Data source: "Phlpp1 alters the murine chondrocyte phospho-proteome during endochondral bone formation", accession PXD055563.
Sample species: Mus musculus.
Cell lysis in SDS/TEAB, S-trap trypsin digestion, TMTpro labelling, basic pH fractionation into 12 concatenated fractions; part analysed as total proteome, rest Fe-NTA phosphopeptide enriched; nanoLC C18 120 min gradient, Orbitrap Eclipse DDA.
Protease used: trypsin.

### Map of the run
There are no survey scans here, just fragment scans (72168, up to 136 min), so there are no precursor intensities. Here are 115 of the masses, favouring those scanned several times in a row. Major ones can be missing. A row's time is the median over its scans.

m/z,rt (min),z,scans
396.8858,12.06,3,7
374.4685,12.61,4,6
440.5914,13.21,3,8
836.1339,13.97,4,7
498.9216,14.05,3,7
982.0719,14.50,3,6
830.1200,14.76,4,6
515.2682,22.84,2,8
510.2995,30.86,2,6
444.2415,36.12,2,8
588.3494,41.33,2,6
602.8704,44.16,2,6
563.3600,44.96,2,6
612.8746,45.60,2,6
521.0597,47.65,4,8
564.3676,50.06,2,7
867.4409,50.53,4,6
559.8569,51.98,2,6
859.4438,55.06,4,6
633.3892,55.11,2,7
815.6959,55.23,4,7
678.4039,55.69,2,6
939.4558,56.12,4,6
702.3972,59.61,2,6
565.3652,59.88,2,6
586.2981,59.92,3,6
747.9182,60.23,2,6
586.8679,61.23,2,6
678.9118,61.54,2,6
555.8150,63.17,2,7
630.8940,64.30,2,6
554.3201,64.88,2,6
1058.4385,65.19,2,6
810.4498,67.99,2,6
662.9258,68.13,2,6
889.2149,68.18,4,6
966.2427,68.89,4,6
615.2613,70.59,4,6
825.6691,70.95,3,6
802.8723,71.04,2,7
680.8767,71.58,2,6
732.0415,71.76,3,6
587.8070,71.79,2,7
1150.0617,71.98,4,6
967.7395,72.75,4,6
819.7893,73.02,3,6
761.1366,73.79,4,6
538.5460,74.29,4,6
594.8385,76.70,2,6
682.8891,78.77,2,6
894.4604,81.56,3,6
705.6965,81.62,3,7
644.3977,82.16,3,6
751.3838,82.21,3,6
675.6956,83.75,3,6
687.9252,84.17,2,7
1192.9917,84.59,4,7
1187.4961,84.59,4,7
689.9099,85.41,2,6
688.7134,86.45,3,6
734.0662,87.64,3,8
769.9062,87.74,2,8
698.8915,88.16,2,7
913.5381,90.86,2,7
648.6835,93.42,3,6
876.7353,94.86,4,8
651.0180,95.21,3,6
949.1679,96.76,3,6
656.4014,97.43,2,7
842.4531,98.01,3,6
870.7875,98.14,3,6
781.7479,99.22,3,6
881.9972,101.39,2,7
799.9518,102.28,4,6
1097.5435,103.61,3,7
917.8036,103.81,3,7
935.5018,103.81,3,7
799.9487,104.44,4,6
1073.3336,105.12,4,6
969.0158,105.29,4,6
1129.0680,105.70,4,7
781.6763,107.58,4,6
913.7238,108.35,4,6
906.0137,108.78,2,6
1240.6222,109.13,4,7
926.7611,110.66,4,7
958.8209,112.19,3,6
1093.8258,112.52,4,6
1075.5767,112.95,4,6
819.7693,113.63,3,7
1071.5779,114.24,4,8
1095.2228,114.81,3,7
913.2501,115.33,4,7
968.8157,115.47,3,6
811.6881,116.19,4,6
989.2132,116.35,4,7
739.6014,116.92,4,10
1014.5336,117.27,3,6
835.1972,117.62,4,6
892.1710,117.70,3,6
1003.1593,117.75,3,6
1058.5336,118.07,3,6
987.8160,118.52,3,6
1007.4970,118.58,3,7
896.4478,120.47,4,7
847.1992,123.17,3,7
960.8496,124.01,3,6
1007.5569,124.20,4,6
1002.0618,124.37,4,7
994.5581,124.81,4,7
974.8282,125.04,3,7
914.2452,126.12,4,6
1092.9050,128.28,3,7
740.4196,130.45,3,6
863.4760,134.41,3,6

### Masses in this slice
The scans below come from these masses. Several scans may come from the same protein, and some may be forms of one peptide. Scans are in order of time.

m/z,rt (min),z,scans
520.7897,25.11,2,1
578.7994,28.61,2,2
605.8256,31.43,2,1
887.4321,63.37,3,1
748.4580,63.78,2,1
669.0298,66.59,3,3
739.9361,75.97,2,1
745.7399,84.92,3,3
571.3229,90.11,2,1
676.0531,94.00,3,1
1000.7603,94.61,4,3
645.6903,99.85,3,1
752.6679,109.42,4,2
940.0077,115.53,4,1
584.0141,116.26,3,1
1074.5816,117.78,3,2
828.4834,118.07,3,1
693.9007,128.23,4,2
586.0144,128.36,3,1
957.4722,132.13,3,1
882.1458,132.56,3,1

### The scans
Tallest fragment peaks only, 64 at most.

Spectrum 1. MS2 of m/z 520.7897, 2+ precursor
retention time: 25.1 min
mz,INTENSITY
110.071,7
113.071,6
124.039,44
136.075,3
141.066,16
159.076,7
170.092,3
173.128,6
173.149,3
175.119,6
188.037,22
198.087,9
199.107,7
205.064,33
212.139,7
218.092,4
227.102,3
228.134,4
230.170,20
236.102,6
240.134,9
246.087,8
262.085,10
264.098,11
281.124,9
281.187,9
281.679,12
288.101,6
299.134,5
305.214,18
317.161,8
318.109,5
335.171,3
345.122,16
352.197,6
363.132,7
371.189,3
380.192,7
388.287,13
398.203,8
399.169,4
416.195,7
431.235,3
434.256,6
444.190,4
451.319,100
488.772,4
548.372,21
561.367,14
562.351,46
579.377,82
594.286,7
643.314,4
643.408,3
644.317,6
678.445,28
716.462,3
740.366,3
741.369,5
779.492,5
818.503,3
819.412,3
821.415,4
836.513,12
Top hit: GM(ox)GTVQK(tmtpro)
Match probability: 99%
Not ruled out: -
Ions assigned: 141.07 (b2-CH4SO) | 159.08 (internal GT) | 198.09 (b3-CH4SO) | 205.06 (b2) | 228.13 (internal VQ) | 262.09 (b3) | 299.13 (b4-CH4SO) | 305.21 (tag ion) | 345.12 (b4-H2O) | 363.13 (b4) | 398.20 (b5-CH4SO) | 444.19 (b5-H2O) | 451.32 (y1) | 561.37 (y2-H2O) | 562.35 (y2-NH3) | 579.38 (y2) | 678.45 (y3) | 779.49 (y4) | 818.50 (y5-H2O) | 836.51 (y5)

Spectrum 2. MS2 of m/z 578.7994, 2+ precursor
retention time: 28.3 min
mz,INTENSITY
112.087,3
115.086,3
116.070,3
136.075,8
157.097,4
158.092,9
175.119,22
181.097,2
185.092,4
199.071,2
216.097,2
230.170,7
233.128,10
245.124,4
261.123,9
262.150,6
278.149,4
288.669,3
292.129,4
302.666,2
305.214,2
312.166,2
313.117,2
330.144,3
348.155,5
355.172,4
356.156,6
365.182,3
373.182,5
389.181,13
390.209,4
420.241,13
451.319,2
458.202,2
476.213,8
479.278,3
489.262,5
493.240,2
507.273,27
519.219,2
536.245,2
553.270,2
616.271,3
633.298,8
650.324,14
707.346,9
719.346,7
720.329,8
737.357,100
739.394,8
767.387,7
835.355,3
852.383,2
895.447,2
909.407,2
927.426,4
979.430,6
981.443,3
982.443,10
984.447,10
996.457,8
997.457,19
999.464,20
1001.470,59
Top hit: (tmtpro)-DSPYQSR
Match probability: 99%
Not ruled out: -
Ions assigned: 112.09 (imm. R-NH3) | 136.08 (imm. Y) | 157.10 (internal SP-CO) | 158.09 (y1-NH3) | 175.12 (y1) | 185.09 (internal SP) | 216.10 (internal QS) | 233.13 (internal PY-CO) | 245.12 (y2-NH3) | 261.12 (internal PY) | 262.15 (y2) | 292.13 (internal YQ) | 305.21 (tag ion) | 330.14 (internal SPY-H2O) | 348.16 (internal SPY) | 373.18 (y3-NH3) | 389.18 (internal PYQ) | 390.21 (y3) | 420.24 (b1) | 476.21 (internal SPYQ) | 479.28 (a2) | 489.26 (b2-H2O) | 507.27 (b2) | 536.25 (y4-NH3) | 553.27 (y4) | 633.30 (y5-NH3) | 650.32 (y5) | 719.35 (y6-H2O) | 720.33 (y6-NH3) | 737.36 (y6) | 739.39 (a4) | 767.39 (b4) | 895.45 (b5)

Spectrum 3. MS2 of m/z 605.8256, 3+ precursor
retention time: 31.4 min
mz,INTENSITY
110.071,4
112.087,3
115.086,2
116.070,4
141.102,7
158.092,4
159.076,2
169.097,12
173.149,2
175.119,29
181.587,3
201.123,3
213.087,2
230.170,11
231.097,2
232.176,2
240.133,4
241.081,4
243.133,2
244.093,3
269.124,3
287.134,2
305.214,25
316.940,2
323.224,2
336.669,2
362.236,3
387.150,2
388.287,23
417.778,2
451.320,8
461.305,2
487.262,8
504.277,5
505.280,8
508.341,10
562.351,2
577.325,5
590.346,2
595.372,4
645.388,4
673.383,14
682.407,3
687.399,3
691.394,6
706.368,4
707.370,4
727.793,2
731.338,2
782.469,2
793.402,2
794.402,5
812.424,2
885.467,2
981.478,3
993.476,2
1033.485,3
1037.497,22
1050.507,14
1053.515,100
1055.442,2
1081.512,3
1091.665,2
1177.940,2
Top hit: unidentified

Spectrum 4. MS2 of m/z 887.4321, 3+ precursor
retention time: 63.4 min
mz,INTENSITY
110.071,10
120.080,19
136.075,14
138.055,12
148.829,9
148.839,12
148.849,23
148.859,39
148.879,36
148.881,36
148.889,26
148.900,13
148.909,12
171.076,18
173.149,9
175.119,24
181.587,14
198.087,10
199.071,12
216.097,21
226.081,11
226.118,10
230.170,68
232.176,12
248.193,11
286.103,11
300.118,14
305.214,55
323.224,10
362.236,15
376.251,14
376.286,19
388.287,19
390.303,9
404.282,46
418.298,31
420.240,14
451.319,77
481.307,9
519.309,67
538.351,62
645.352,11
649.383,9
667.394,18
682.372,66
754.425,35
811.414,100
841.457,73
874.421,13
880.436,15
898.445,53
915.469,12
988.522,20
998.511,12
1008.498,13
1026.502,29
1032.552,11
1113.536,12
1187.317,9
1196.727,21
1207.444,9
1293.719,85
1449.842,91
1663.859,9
Top hit: (tmtpro)-VDYESQSTDTQNFSSESK(tmtpro)
Match probability: 99%
Not ruled out: -
Ions assigned: 120.08 (imm. F) | 136.08 (imm. Y) | 198.09 (internal SQ-H2O) | 216.10 (internal SQ) | 305.21 (tag ion) | 376.29 (a1) | 404.28 (b1) | 451.32 (y1) | 519.31 (b2) | 538.35 (y2) | 649.38 (y3-H2O) | 667.39 (y3) | 682.37 (b3) | 754.43 (y4) | 811.41 (b4) | 841.46 (y5) | 880.44 (b5-H2O) | 898.45 (b5) | 988.52 (y6) | 998.51 (a6) | 1008.50 (b6-H2O) | 1026.50 (b6) | 1113.54 (b7)

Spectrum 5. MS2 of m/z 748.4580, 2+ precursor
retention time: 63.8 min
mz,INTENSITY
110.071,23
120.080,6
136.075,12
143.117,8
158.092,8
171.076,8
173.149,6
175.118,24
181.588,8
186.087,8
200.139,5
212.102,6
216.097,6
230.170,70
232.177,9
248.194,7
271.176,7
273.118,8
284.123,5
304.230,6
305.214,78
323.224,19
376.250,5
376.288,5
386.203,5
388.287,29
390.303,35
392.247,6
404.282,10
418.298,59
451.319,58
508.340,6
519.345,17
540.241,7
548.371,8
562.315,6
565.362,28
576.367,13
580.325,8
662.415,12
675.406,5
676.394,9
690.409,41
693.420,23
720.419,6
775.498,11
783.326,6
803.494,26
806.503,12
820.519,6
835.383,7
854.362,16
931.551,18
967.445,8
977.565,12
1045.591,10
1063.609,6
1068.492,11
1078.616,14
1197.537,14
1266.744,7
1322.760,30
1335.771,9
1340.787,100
Top hit: (tmtpro)-LTGNLQNK(tmtpro)
Match probability: 99%
Not ruled out: -
Ions assigned: 273.12 (internal TGN) | 305.21 (tag ion) | 386.20 (internal TGNL) | 390.30 (a1) | 418.30 (b1) | 451.32 (y1) | 519.35 (b2) | 548.37 (a3) | 565.36 (y2) | 576.37 (b3) | 662.42 (a4) | 675.41 (y3-H2O) | 676.39 (y3-NH3) | 690.41 (b4) | 693.42 (y3) | 775.50 (a5) | 803.49 (b5) | 806.50 (y4) | 931.55 (b6) | 977.57 (y6) | 1045.59 (b7) | 1078.62 (y7)

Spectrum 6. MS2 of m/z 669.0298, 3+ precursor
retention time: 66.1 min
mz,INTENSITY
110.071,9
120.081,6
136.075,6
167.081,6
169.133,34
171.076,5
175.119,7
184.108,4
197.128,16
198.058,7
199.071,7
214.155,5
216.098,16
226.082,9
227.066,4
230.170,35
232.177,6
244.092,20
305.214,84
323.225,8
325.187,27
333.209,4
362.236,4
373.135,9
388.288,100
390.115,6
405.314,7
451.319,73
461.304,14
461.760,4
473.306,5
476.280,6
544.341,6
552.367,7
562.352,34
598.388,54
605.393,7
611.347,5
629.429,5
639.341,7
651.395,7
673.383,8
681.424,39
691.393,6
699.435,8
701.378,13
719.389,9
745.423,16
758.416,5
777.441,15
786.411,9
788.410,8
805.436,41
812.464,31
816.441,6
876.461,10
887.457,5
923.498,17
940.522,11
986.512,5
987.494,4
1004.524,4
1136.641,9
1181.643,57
Top hit: NEEK(tmtpro)PVQMM(ox)FK(tmtpro)
Match probability: 99%
Not ruled out: -
Ions assigned: 120.08 (imm. F) | 216.10 (a2) | 226.08 (b2-H2O) | 227.07 (b2-NH3) | 244.09 (b2) | 305.21 (tag ion) | 325.19 (internal PVQ) | 373.14 (b3) | 451.32 (y1) | 598.39 (y2) | 629.43 (internal K(tmtpro)PV) | 673.38 (internal EEK(tmtpro)-H2O) | 681.42 (y3-CH4SO) | 691.39 (internal EEK(tmtpro)) | 745.42 (y3) | 777.44 (a4) | 788.41 (b4-NH3) | 805.44 (b4) | 812.46 (y4-CH4SO) | 876.46 (y4) | 940.52 (y5-CH4SO) | 987.49 (y5-NH3) | 1004.52 (y5) | 1136.64 (y7-CH4SO)

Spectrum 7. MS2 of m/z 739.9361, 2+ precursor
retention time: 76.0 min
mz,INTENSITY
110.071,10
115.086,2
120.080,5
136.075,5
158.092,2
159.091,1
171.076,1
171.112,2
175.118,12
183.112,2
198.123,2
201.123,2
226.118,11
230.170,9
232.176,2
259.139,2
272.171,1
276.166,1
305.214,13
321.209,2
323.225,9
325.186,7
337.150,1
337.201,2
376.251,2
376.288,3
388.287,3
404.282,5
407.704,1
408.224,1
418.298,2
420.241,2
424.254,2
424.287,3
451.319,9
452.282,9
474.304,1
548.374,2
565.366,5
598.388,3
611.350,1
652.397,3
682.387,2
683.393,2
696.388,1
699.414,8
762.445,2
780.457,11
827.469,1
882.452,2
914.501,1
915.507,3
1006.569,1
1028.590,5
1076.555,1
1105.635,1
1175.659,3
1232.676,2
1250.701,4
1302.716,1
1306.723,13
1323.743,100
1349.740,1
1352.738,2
Top hit: (tmtpro)-FLSQPQVVTR
Match probability: 99%
Not ruled out: -
Ions assigned: 120.08 (imm. F) | 158.09 (y1-NH3) | 175.12 (y1) | 259.14 (y2-NH3) | 276.17 (y2) | 305.21 (tag ion) | 325.19 (internal PQV) | 424.25 (internal PQVV) | 424.29 (a1) | 452.28 (b1) | 474.30 (y4) | 565.37 (b2) | 652.40 (b3) | 682.39 (y6-NH3) | 699.41 (y6) | 762.45 (b4-H2O) | 780.46 (b4) | 827.47 (y7) | 914.50 (y8)

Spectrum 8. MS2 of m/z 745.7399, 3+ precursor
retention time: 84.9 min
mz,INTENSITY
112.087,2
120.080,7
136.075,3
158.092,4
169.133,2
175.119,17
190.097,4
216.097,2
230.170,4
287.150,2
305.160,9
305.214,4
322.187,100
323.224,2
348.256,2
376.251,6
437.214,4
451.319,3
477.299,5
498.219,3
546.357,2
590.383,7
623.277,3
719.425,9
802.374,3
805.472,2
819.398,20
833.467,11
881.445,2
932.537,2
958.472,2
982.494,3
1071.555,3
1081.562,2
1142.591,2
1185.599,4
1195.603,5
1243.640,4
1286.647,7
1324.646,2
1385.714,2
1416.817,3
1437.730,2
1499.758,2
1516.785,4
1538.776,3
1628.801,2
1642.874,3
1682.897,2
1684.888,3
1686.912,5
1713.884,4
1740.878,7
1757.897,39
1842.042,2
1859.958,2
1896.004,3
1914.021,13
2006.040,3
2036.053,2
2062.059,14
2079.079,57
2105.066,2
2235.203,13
Top hit: (tmtpro)-ATLENVTNLRPVGEDFR
Match probability: 99%
Not ruled out: -
Ions assigned: 112.09 (imm. R-NH3) | 120.08 (imm. F) | 158.09 (y1-NH3) | 175.12 (y1) | 216.10 (internal TN) | 305.16 (y2-NH3) | 305.21 (tag ion) | 322.19 (y2) | 348.26 (a1) | 376.25 (b1) | 437.21 (y3) | 477.30 (b2) | 498.22 (internal PVGED) | 590.38 (b3) | 623.28 (y5) | 719.43 (b4) | 802.37 (y7-NH3) | 805.47 (a5) | 819.40 (y7) | 833.47 (b5) | 932.54 (b6) | 958.47 (y8-NH3) | 1071.56 (y9-NH3) | 1185.60 (y10-NH3) | 1286.65 (y11-NH3) | 1385.71 (y12-NH3) | 1416.82 (b10) | 1499.76 (y13-NH3) | 1516.79 (y13) | 1628.80 (y14-NH3) | 1859.96 (y16) | 1896.00 (b15-H2O) | 1914.02 (b15) | 2235.20 (prec)

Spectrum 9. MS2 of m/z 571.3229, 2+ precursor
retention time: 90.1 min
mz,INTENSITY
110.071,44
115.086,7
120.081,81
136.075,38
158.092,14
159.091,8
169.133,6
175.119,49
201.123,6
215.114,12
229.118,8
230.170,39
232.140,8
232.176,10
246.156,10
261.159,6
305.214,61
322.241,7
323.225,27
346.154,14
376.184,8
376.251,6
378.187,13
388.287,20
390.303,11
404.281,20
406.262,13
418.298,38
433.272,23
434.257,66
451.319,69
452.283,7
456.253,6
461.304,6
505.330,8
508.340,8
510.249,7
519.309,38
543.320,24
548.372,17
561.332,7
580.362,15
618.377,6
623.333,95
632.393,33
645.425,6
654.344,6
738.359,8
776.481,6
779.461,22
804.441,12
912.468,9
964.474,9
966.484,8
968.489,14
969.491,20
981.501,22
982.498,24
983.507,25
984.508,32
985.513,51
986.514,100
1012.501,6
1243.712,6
Top hit: (tmtpro)-VDLFMGR
Match probability: 99%
Not ruled out: -
Ions assigned: 120.08 (imm. F) | 158.09 (y1-NH3) | 175.12 (y1) | 215.11 (y2-NH3) | 232.14 (y2) | 305.21 (tag ion) | 346.15 (y3-NH3) | 376.18 (internal DLF) | 404.28 (b1) | 510.25 (y4) | 519.31 (b2) | 623.33 (y5) | 632.39 (b3) | 738.36 (y6) | 779.46 (b4)

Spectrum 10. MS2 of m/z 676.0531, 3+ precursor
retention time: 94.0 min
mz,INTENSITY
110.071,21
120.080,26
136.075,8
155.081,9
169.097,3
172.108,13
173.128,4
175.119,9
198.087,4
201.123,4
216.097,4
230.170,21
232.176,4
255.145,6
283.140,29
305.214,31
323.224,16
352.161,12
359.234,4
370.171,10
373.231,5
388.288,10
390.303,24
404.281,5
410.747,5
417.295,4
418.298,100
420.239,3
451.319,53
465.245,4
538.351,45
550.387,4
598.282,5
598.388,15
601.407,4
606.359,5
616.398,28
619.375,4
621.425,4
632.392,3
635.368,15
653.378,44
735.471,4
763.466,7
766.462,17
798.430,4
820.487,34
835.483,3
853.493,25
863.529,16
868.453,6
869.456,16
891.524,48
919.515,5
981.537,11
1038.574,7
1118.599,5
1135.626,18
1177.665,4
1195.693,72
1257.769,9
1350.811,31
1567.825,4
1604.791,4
Top hit: (tmtpro)-LPTFGAPGQSLDSK(tmtpro)
Match probability: 99%
Not ruled out: -
Ions assigned: 120.08 (imm. F) | 155.08 (internal PG) | 169.10 (internal AP) | 173.13 (internal SL-CO) | 198.09 (internal QS-H2O) | 201.12 (internal SL) | 216.10 (internal QS) | 283.14 (internal PGQ) | 305.21 (tag ion) | 370.17 (internal PGQS) | 390.30 (a1) | 418.30 (b1) | 451.32 (y1) | 538.35 (y2) | 598.28 (internal PGQSLD) | 598.39 (b3-H2O) | 616.40 (b3) | 635.37 (y3-H2O) | 653.38 (y3) | 735.47 (a4) | 763.47 (b4) | 766.46 (y4) | 820.49 (b5) | 835.48 (y5-H2O) | 853.49 (y5) | 863.53 (a6) | 891.52 (b6) | 1038.57 (y7) | 1118.60 (y8-NH3) | 1135.63 (y8)

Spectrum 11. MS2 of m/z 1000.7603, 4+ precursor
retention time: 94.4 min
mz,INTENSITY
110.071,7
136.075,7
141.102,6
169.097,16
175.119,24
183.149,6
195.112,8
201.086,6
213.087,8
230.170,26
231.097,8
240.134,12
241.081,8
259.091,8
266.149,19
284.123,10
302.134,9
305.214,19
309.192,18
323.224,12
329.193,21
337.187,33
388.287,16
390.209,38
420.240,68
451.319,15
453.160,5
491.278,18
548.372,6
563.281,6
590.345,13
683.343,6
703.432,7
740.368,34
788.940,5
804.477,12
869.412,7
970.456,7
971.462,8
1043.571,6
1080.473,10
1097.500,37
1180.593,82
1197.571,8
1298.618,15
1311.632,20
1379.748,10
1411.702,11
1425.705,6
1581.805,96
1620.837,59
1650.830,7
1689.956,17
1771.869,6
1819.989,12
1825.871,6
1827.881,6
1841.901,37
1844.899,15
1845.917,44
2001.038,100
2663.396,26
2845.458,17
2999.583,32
Top hit: EEETEAAIGAPPAAPEGPETK(tmtpro)PVLMPLTEGPGAEGPR
Match probability: 90%
Not ruled out: -
Ions assigned: 175.12 (y1) | 231.10 (a2) | 240.13 (internal PAA) | 241.08 (b2-H2O) | 259.09 (b2) | 266.15 (internal APP) | 284.12 (internal PEG) | 302.13 (internal TEA) | 305.21 (tag ion) | 329.19 (y3) | 337.19 (internal APPA) | 563.28 (internal PPAAPE) | 683.34 (y7) | 740.37 (y8) | 869.41 (y9) | 970.46 (y10) | 1080.47 (b11-H2O) | 1180.59 (y12) | 1311.63 (y13) | 1620.84 (y16) | 1650.83 (b30-NH3++) | 2663.40 (y23) | 2999.58 (y27)

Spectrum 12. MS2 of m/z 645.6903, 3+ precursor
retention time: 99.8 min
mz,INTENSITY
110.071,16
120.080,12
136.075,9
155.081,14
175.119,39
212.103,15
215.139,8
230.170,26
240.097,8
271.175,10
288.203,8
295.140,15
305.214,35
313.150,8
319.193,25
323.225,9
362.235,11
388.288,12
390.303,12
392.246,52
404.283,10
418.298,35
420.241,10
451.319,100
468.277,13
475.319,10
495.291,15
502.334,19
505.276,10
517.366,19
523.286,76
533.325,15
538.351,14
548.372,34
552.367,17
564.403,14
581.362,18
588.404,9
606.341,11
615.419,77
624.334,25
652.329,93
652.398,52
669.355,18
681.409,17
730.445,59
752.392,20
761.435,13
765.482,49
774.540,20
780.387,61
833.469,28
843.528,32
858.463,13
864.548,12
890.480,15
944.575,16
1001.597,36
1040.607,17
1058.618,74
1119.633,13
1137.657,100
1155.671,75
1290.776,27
Top hit: (tmtpro)-SMEQPGGTLDLTLIR
Match probability: 99%
Not ruled out: -
Ions assigned: 155.08 (internal PG) | 175.12 (y1) | 212.10 (internal PGG) | 215.14 (internal TL) | 271.18 (y2-NH3) | 288.20 (y2) | 305.21 (tag ion) | 313.15 (internal PGGT) | 392.25 (b1) | 495.29 (a2) | 502.33 (y4) | 505.28 (b2-H2O) | 523.29 (b2) | 615.42 (y5) | 624.33 (a3) | 652.33 (b3) | 730.45 (y6) | 752.39 (a4) | 780.39 (b4) | 843.53 (y7) | 944.58 (y8) | 1001.60 (y9) | 1040.61 (y10-H2O) | 1058.62 (y10) | 1137.66 (y11-H2O) | 1155.67 (y11)

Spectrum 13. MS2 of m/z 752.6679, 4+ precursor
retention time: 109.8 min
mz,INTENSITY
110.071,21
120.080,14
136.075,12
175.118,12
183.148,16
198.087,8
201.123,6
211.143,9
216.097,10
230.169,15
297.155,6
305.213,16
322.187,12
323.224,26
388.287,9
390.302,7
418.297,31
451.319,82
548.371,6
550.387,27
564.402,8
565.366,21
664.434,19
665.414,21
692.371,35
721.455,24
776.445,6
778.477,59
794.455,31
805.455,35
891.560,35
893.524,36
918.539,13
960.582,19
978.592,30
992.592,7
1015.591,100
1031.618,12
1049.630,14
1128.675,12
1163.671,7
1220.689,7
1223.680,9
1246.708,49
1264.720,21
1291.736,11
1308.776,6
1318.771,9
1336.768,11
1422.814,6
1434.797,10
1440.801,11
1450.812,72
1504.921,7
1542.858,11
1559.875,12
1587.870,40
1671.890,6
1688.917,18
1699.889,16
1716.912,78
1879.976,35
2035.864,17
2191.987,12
Top hit: no reliable match
Some peaks fit a peptide that may have been co-isolated: (tmtpro)-IFVGGLSANTVVEDVK(tmtpro), charge 3, m/z 752.77; its peaks: 451.32 (y1) | 550.39 (y2) | 565.37 (b2) | 664.43 (b3) | 665.41 (y3) | 721.46 (b4) | 778.48 (b5) | 794.46 (y4) | 891.56 (b6) | 893.52 (y5) | 978.59 (b7) | 992.59 (y6) | 1049.63 (b8) | 1163.67 (b9) | 1264.72 (b10)

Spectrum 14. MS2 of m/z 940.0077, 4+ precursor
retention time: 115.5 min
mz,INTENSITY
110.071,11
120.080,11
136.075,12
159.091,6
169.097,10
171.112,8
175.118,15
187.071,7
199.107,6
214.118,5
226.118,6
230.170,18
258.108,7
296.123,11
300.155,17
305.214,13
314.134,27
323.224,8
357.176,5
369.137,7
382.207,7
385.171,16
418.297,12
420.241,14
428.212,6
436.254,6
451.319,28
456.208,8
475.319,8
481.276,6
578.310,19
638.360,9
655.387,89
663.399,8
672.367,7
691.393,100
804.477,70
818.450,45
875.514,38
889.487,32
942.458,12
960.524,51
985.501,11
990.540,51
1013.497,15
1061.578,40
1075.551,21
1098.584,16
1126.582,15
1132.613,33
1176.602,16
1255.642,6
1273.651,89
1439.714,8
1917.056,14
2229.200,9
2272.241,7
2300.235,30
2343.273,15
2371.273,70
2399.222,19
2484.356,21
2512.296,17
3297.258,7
Top hit: (tmtpro)-DTGLLADAALLSDTVRPTNAALPTDAAYPAVNVR
Match probability: 99%
Not ruled out: -
Ions assigned: 136.08 (imm. Y) | 169.10 (internal PA) | 171.11 (internal GL) | 175.12 (y1) | 187.07 (internal AD) | 199.11 (internal PT) | 214.12 (internal VN) | 258.11 (internal ADA) | 296.12 (internal PTD-H2O) | 300.16 (internal LAD) | 305.21 (tag ion) | 314.13 (internal PTD) | 382.21 (internal PAVN) | 385.17 (internal PTDA) | 420.24 (b1) | 456.21 (internal PTDAA) | 481.28 (internal PAVNV) | 578.31 (b3) | 638.36 (y6-NH3) | 655.39 (y6) | 663.40 (a4) | 691.39 (b4) | 804.48 (b5) | 818.45 (y7) | 875.51 (b6) | 889.49 (y8) | 960.52 (y9) | 990.54 (b7) | 1061.58 (b8) | 1075.55 (y10) | 1132.61 (b9) | 1176.60 (y11) | 1255.64 (y12-H2O) | 1273.65 (y12) | 1917.06 (b16) | 2229.20 (b19) | 2272.24 (a20) | 2300.24 (b20) | 2343.27 (a21) | 2371.27 (b21) | 2399.22 (y23) | 2484.36 (b22) | 2512.30 (y24)

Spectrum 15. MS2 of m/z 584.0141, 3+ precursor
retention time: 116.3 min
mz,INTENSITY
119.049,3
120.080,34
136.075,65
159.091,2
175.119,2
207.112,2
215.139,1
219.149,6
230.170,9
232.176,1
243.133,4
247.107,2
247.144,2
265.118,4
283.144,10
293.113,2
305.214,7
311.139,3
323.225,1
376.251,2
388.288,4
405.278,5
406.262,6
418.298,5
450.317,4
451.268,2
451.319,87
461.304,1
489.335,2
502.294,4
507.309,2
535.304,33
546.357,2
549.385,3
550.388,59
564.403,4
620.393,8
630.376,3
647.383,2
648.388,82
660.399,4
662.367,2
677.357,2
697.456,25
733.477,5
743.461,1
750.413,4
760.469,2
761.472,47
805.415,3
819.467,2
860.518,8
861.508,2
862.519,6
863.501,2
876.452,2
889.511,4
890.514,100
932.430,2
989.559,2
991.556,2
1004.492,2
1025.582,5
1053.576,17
Top hit: (tmtpro)-TELLEYFVK(tmtpro)
Match probability: 99%
Not ruled out: -
Ions assigned: 120.08 (imm. F) | 136.08 (imm. Y) | 215.14 (internal EL-CO) | 219.15 (internal FV-CO) | 243.13 (internal EL) | 247.14 (internal FV) | 265.12 (internal EY-CO) | 283.14 (internal YF-CO) | 293.11 (internal EY) | 305.21 (tag ion) | 311.14 (internal YF) | 406.26 (b1) | 451.32 (y1) | 507.31 (a2) | 535.30 (b2) | 550.39 (y2) | 620.39 (a3) | 630.38 (b3-H2O) | 648.39 (b3) | 697.46 (y3) | 733.48 (a4) | 743.46 (b4-H2O) | 761.47 (b4) | 860.52 (y4) | 862.52 (a5) | 890.51 (b5) | 989.56 (y5) | 1025.58 (a6) | 1053.58 (b6)

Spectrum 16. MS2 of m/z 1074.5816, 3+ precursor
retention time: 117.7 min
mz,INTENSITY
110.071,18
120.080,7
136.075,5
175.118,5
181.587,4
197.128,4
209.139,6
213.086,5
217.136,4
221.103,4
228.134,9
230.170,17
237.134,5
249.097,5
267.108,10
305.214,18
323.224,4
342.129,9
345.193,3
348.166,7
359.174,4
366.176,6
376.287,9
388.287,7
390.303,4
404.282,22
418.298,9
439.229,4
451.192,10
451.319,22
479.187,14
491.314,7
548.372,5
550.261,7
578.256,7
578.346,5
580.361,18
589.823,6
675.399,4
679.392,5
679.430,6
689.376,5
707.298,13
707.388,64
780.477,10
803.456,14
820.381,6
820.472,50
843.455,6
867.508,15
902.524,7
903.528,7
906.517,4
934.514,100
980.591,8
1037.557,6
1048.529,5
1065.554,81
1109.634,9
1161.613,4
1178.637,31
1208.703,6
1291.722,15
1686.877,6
Top hit: (tmtpro)-VSSELNMIIMLPDEHVELSTVEK(tmtpro)
Match probability: 99%
Not ruled out: -
Ions assigned: 110.07 (imm. H) | 209.14 (internal HV-CO) | 213.09 (internal PD) | 228.13 (internal LN) | 237.13 (internal HV) | 249.10 (internal EH-H2O) | 267.11 (internal EH) | 305.21 (tag ion) | 342.13 (internal PDE) | 348.17 (internal EHV-H2O) | 359.17 (internal LNM) | 366.18 (internal EHV) | 376.29 (a1) | 404.28 (b1) | 451.32 (y1) | 479.19 (internal PDEH) | 491.31 (b2) | 578.26 (internal PDEHV) | 578.35 (b3) | 580.36 (y2) | 679.39 (a4) | 679.43 (y3) | 689.38 (b4-H2O) | 707.30 (internal PDEHVE) | 707.39 (b4) | 780.48 (y4) | 820.47 (b5) | 867.51 (y5) | 906.52 (a6) | 934.51 (b6) | 980.59 (y6) | 1037.56 (a7) | 1048.53 (b7-NH3) | 1065.55 (b7) | 1109.63 (y7) | 1161.61 (b8-NH3) | 1178.64 (b8) | 1208.70 (y8) | 1291.72 (b9) | 1686.88 (y12)

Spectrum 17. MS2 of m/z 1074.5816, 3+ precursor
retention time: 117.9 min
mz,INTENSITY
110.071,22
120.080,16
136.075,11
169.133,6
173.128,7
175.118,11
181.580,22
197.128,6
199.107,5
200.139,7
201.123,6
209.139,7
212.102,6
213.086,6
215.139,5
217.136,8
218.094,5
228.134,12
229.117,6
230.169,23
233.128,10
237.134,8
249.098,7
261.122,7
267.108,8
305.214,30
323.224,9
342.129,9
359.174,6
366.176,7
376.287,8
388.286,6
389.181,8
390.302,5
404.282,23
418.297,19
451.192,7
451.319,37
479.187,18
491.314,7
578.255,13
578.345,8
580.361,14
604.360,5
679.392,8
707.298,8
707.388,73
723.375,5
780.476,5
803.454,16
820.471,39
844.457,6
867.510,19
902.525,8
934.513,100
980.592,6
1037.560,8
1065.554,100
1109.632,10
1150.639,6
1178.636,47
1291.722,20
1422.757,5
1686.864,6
The same precursor as scan 16 and at about the same time. Recurring here: scan 16's b8, b9, y1, y2, y4, y5, y6 and y7.
Top hit: (tmtpro)-VSSELNMIIMLPDEHVELSTVEK(tmtpro)
Match probability: 99%
Not ruled out: -
Ions assigned: 110.07 (imm. H) | 173.13 (internal LS-CO) | 200.14 (internal LN-CO) | 201.12 (internal LS) | 209.14 (internal HV-CO) | 213.09 (internal PD) | 228.13 (internal LN) | 229.12 (internal VE) | 237.13 (internal HV) | 249.10 (internal EH-H2O) | 267.11 (internal EH) | 305.21 (tag ion) | 342.13 (internal PDE) | 359.17 (internal LNM) | 366.18 (internal EHV) | 376.29 (a1) | 404.28 (b1) | 451.32 (y1) | 479.19 (internal PDEH) | 491.31 (b2) | 578.26 (internal PDEHV) | 578.35 (b3) | 580.36 (y2) | 679.39 (a4) | 707.30 (internal PDEHVE) | 707.39 (b4) | 780.48 (y4) | 820.47 (b5) | 867.51 (y5) | 934.51 (b6) | 980.59 (y6) | 1037.56 (a7) | 1065.55 (b7) | 1109.63 (y7) | 1150.64 (a8) | 1178.64 (b8) | 1291.72 (b9) | 1422.76 (b10)

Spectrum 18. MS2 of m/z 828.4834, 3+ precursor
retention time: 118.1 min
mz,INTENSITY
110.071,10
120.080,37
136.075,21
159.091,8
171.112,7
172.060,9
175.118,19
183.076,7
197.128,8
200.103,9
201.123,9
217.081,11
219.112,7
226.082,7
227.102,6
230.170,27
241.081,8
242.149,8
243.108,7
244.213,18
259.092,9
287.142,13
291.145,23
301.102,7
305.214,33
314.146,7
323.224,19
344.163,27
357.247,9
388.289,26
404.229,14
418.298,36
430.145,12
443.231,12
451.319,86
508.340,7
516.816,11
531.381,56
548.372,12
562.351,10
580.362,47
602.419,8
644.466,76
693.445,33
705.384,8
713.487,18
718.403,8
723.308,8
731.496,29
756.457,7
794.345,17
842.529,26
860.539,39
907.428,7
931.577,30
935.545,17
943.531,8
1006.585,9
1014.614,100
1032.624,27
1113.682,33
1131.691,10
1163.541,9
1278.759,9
Top hit: (tmtpro)-LLISEATVFAQANQLEK(tmtpro)
Match probability: 99%
Not ruled out: -
Ions assigned: 120.08 (imm. F) | 200.10 (internal AQ) | 201.12 (internal IS) | 217.08 (internal SE) | 219.11 (internal FA) | 242.15 (internal QL) | 243.11 (internal NQ) | 305.21 (tag ion) | 314.15 (internal QAN) | 418.30 (b1) | 451.32 (y1) | 531.38 (b2) | 562.35 (y2-H2O) | 580.36 (y2) | 644.47 (b3) | 693.45 (y3) | 713.49 (b4-H2O) | 731.50 (b4) | 842.53 (b5-H2O) | 860.54 (b5) | 931.58 (b6) | 935.55 (y5) | 1006.59 (y6) | 1014.61 (b7-H2O) | 1032.62 (b7) | 1113.68 (b8-H2O) | 1131.69 (b8) | 1278.76 (b9)

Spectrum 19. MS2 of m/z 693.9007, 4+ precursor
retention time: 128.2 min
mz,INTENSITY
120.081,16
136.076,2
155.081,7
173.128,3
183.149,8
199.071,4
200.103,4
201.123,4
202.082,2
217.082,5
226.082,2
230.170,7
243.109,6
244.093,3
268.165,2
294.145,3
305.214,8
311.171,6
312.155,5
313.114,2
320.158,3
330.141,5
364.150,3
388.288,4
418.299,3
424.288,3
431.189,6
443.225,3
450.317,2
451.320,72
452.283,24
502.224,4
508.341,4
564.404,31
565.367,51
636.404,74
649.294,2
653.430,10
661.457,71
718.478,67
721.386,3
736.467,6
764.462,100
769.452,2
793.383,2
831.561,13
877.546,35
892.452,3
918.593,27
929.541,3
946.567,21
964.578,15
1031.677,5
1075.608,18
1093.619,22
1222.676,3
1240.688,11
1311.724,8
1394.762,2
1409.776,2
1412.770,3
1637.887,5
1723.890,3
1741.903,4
Top hit: (tmtpro)-FLAQLSEFATSNQISLGPLK(tmtpro)
Match probability: 99%
Not ruled out: -
Ions assigned: 120.08 (imm. F) | 155.08 (internal GP) | 173.13 (internal LS-CO) | 199.07 (internal SE-H2O) | 200.10 (internal AQ) | 201.12 (internal LS) | 202.08 (internal SN) | 217.08 (internal SE) | 243.11 (internal NQ) | 268.17 (internal LGP) | 305.21 (tag ion) | 320.16 (internal FAT) | 330.14 (internal SNQ) | 364.15 (internal SEF) | 424.29 (a1) | 431.19 (internal TSNQ) | 443.23 (internal SNQI) | 451.32 (y1) | 452.28 (b1) | 564.40 (y2) | 565.37 (b2) | 636.40 (b3) | 661.46 (y3) | 718.48 (y4) | 736.47 (a4) | 764.46 (b4) | 831.56 (y5) | 877.55 (b5) | 918.59 (y6) | 946.57 (b6-H2O) | 964.58 (b6) | 1031.68 (y7) | 1075.61 (b7-H2O) | 1093.62 (b7) | 1222.68 (b8-H2O) | 1240.69 (b8) | 1311.72 (b9) | 1394.76 (b10-H2O) | 1412.77 (b10) | 1723.89 (b13-H2O) | 1741.90 (b13)

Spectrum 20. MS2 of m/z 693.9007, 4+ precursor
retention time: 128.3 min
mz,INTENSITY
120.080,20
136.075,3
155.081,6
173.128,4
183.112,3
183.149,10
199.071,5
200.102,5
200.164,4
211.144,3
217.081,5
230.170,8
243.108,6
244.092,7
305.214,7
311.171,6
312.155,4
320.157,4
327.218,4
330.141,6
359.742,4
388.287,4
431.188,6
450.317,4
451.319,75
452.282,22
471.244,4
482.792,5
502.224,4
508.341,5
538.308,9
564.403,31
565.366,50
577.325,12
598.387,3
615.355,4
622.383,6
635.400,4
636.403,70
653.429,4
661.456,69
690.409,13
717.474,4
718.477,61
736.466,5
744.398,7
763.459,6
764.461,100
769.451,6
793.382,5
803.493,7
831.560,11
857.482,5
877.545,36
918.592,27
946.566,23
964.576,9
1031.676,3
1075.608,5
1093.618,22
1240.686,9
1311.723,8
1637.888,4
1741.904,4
The same precursor as scan 19 and at about the same time. Recurring here: that scan's b13, y1, y2, y3, y4, y5, y6 and y7.
Top hit: (tmtpro)-FLAQLSEFATSNQISLGPLK(tmtpro)
Match probability: 99%
Not ruled out: -
Ions assigned: 120.08 (imm. F) | 155.08 (internal GP) | 183.15 (internal PL-CO) | 199.07 (internal SE-H2O) | 200.10 (internal AQ) | 211.14 (internal PL) | 217.08 (internal SE) | 243.11 (internal NQ) | 305.21 (tag ion) | 330.14 (internal SNQ) | 359.74 (y4++) | 431.19 (internal TSNQ) | 451.32 (y1) | 452.28 (b1) | 564.40 (y2) | 565.37 (b2) | 636.40 (b3) | 661.46 (y3) | 718.48 (y4) | 736.47 (a4) | 764.46 (b4) | 831.56 (y5) | 877.55 (b5) | 918.59 (y6) | 946.57 (b6-H2O) | 964.58 (b6) | 1031.68 (y7) | 1075.61 (b7-H2O) | 1093.62 (b7) | 1240.69 (b8) | 1311.72 (b9) | 1741.90 (b13)

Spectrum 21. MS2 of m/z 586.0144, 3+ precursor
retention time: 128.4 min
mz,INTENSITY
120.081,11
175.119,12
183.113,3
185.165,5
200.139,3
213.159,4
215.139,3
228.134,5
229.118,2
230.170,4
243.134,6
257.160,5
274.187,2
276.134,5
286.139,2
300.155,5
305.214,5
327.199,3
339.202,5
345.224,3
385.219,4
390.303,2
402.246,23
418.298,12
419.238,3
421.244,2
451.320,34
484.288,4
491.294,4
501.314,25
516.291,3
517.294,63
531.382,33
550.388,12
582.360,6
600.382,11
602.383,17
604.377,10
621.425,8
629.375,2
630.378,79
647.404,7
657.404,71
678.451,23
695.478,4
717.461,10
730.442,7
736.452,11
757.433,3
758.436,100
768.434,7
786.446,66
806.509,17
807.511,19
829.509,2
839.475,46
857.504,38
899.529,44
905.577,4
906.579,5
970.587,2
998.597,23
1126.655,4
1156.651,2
Top hit: (tmtpro)-DPLQVLEGVVGAVR
Match probability: 99%
Not ruled out: -
Ions assigned: 175.12 (y1) | 185.17 (internal VL-CO) | 200.14 (internal QV-CO) | 213.16 (internal VL) | 215.14 (internal LE-CO) | 228.13 (internal QV) | 243.13 (internal LE) | 257.16 (y2-NH3) | 274.19 (y2) | 286.14 (internal EGV) | 300.16 (internal LEG) | 305.21 (tag ion) | 339.20 (internal PLQ) | 345.22 (y3) | 385.22 (y4-NH3) | 402.25 (y4) | 484.29 (y5-NH3) | 491.29 (y10-NH3++) | 501.31 (y5) | 517.29 (b2) | 600.38 (y6) | 602.38 (a3) | 630.38 (b3) | 657.40 (y7) | 730.44 (a4) | 758.44 (b4) | 768.43 (y8-H2O) | 786.45 (y8) | 829.51 (a5) | 857.50 (b5) | 899.53 (y9) | 970.59 (b6) | 998.60 (y10) | 1126.66 (y11) | 1156.65 (b8)

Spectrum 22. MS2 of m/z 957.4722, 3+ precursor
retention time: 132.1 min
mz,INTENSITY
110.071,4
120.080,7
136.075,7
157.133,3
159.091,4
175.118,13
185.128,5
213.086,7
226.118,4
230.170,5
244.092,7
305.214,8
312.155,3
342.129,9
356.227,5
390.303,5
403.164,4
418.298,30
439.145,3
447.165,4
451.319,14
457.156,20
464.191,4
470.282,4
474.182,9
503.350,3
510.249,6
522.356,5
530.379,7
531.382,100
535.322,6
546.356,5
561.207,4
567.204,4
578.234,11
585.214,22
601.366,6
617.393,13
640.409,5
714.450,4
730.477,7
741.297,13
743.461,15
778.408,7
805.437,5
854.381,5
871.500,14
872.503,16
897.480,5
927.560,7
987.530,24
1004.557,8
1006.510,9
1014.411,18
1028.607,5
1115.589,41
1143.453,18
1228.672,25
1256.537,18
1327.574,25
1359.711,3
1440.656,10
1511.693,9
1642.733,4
Top hit: (tmtpro)-IIPDEDQLMAIALEC(cam)IYNC(cam)ER
Match probability: 99%
Not ruled out: -
Ions assigned: 136.08 (imm. Y) | 157.13 (internal AI-CO) | 175.12 (y1) | 185.13 (internal AI) | 213.09 (internal PD) | 244.09 (internal DQ) | 305.21 (tag ion) | 342.13 (internal PDE) | 390.30 (a1) | 403.16 (internal LEC(cam)) | 418.30 (b1) | 447.17 (y3-NH3) | 457.16 (internal PDED) | 464.19 (y3) | 531.38 (b2) | 561.21 (y4-NH3) | 578.23 (y4) | 585.21 (internal PDEDQ) | 741.30 (y5) | 743.46 (b4) | 854.38 (y6) | 872.50 (b5) | 987.53 (b6) | 1014.41 (y7) | 1115.59 (b7) | 1143.45 (y8) | 1228.67 (b8) | 1256.54 (y9) | 1327.57 (y10) | 1359.71 (b9) | 1440.66 (y11) | 1511.69 (y12) | 1642.73 (y13)

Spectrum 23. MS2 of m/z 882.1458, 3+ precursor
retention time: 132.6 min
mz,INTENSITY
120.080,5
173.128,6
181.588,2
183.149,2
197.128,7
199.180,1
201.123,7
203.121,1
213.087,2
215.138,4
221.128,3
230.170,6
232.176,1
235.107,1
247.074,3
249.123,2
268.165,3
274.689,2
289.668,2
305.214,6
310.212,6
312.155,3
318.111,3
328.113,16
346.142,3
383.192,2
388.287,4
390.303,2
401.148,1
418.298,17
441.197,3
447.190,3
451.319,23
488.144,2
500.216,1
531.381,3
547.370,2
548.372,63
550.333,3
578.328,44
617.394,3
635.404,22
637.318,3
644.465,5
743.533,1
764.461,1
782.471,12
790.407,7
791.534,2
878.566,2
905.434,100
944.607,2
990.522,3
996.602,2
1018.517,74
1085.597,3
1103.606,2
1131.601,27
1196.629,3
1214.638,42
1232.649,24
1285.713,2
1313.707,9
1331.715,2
Top hit: (tmtpro)-LC(cam)PDDLITVMDAITFSPK(tmtpro)
Match probability: 99%
Not ruled out: -
Ions assigned: 120.08 (imm. F) | 173.13 (internal TV-CO) | 197.13 (internal IT-H2O) | 201.12 (internal TV) | 213.09 (internal PD) | 215.14 (internal IT) | 221.13 (internal TF-CO) | 235.11 (internal FS) | 247.07 (internal MD) | 249.12 (internal TF) | 274.69 (y2++) | 305.21 (tag ion) | 318.11 (internal MDA) | 328.11 (internal PDD) | 346.14 (internal VMD) | 390.30 (a1) | 418.30 (b1) | 441.20 (internal PDDL) | 447.19 (internal TVMD) | 451.32 (y1) | 488.14 (internal C(cam)PDD) | 548.37 (y2) | 550.33 (a2) | 578.33 (b2) | 617.39 (y3-H2O) | 635.40 (y3) | 764.46 (y4-H2O) | 782.47 (y4) | 790.41 (b4) | 905.43 (b5) | 990.52 (a6) | 996.60 (y6) | 1018.52 (b6) | 1103.61 (a7) | 1131.60 (b7) | 1214.64 (b8-H2O) | 1232.65 (b8) | 1313.71 (y9) | 1331.72 (b9)

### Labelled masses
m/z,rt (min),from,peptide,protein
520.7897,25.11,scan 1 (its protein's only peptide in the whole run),GM(ox)GTVQK(tmtpro),Rpl21 (rests on one peptide)
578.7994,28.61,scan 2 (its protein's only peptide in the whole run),(tmtpro)-DSPYQSR,Srsf9 (rests on one peptide)
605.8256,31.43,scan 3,unknown,-
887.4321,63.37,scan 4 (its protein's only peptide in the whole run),(tmtpro)-VDYESQSTDTQNFSSESK(tmtpro),Igfbp3 (rests on one peptide)
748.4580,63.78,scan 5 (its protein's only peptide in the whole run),(tmtpro)-LTGNLQNK(tmtpro),Mtdh (rests on one peptide)
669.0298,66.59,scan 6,NEEK(tmtpro)PVQMM(ox)FK(tmtpro),Serpinb6
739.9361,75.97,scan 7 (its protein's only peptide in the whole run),(tmtpro)-FLSQPQVVTR,Syngr2 (rests on one peptide)
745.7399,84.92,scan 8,(tmtpro)-ATLENVTNLRPVGEDFR,Czib
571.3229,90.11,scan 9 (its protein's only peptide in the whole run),(tmtpro)-VDLFMGR,Met (rests on one peptide)
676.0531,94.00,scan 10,(tmtpro)-LPTFGAPGQSLDSK(tmtpro),Trim25
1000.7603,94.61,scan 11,EEETEAAIGAPPAAPEGPETK(tmtpro)PVLMPLTEGPGAEGPR,Trim28
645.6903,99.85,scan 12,(tmtpro)-SMEQPGGTLDLTLIR,Trim28
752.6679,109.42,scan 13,unknown,-
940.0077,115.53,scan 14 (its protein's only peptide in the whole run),(tmtpro)-DTGLLADAALLSDTVRPTNAALPTDAAYPAVNVR,Tnfsf9 (rests on one peptide)
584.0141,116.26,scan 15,(tmtpro)-TELLEYFVK(tmtpro),Trim25
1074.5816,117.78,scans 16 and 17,(tmtpro)-VSSELNMIIMLPDEHVELSTVEK(tmtpro),Serpinb6
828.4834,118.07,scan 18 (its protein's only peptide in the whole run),(tmtpro)-LLISEATVFAQANQLEK(tmtpro),Pde4dip (rests on one peptide)
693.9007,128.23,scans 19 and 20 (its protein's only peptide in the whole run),(tmtpro)-FLAQLSEFATSNQISLGPLK(tmtpro),Commd7 (rests on one peptide)
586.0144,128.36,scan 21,(tmtpro)-DPLQVLEGVVGAVR,Nbas
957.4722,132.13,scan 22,(tmtpro)-IIPDEDQLMAIALEC(cam)IYNC(cam)ER,Nbas
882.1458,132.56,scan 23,(tmtpro)-LC(cam)PDDLITVMDAITFSPK(tmtpro),Nbas

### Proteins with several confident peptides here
- Scans 6, 16 and 17: 2 peptides of Serpin B6 (Serpinb6, Q60854). These scans cover residues 194-204 and 226-248 of its 378 residues.
- Scans 10 and 15: 2 peptides of E3 ubiquitin/ISG15 ligase TRIM25 (Trim25, Q61510). These scans cover residues 408-421 and 455-463 of its 634 residues.
- Scans 11 and 12: 2 peptides of Transcription intermediary factor 1-beta (Trim28, Q62318). These scans cover residues 555-591 and 730-744 of its 834 residues.
- Scans 21, 22 and 23: 3 peptides of Neuroblastoma amplified sequence (Nbas, E9Q411). These scans cover residues 983-1003, 1872-1889 and 2045-2058 of its 2356 residues.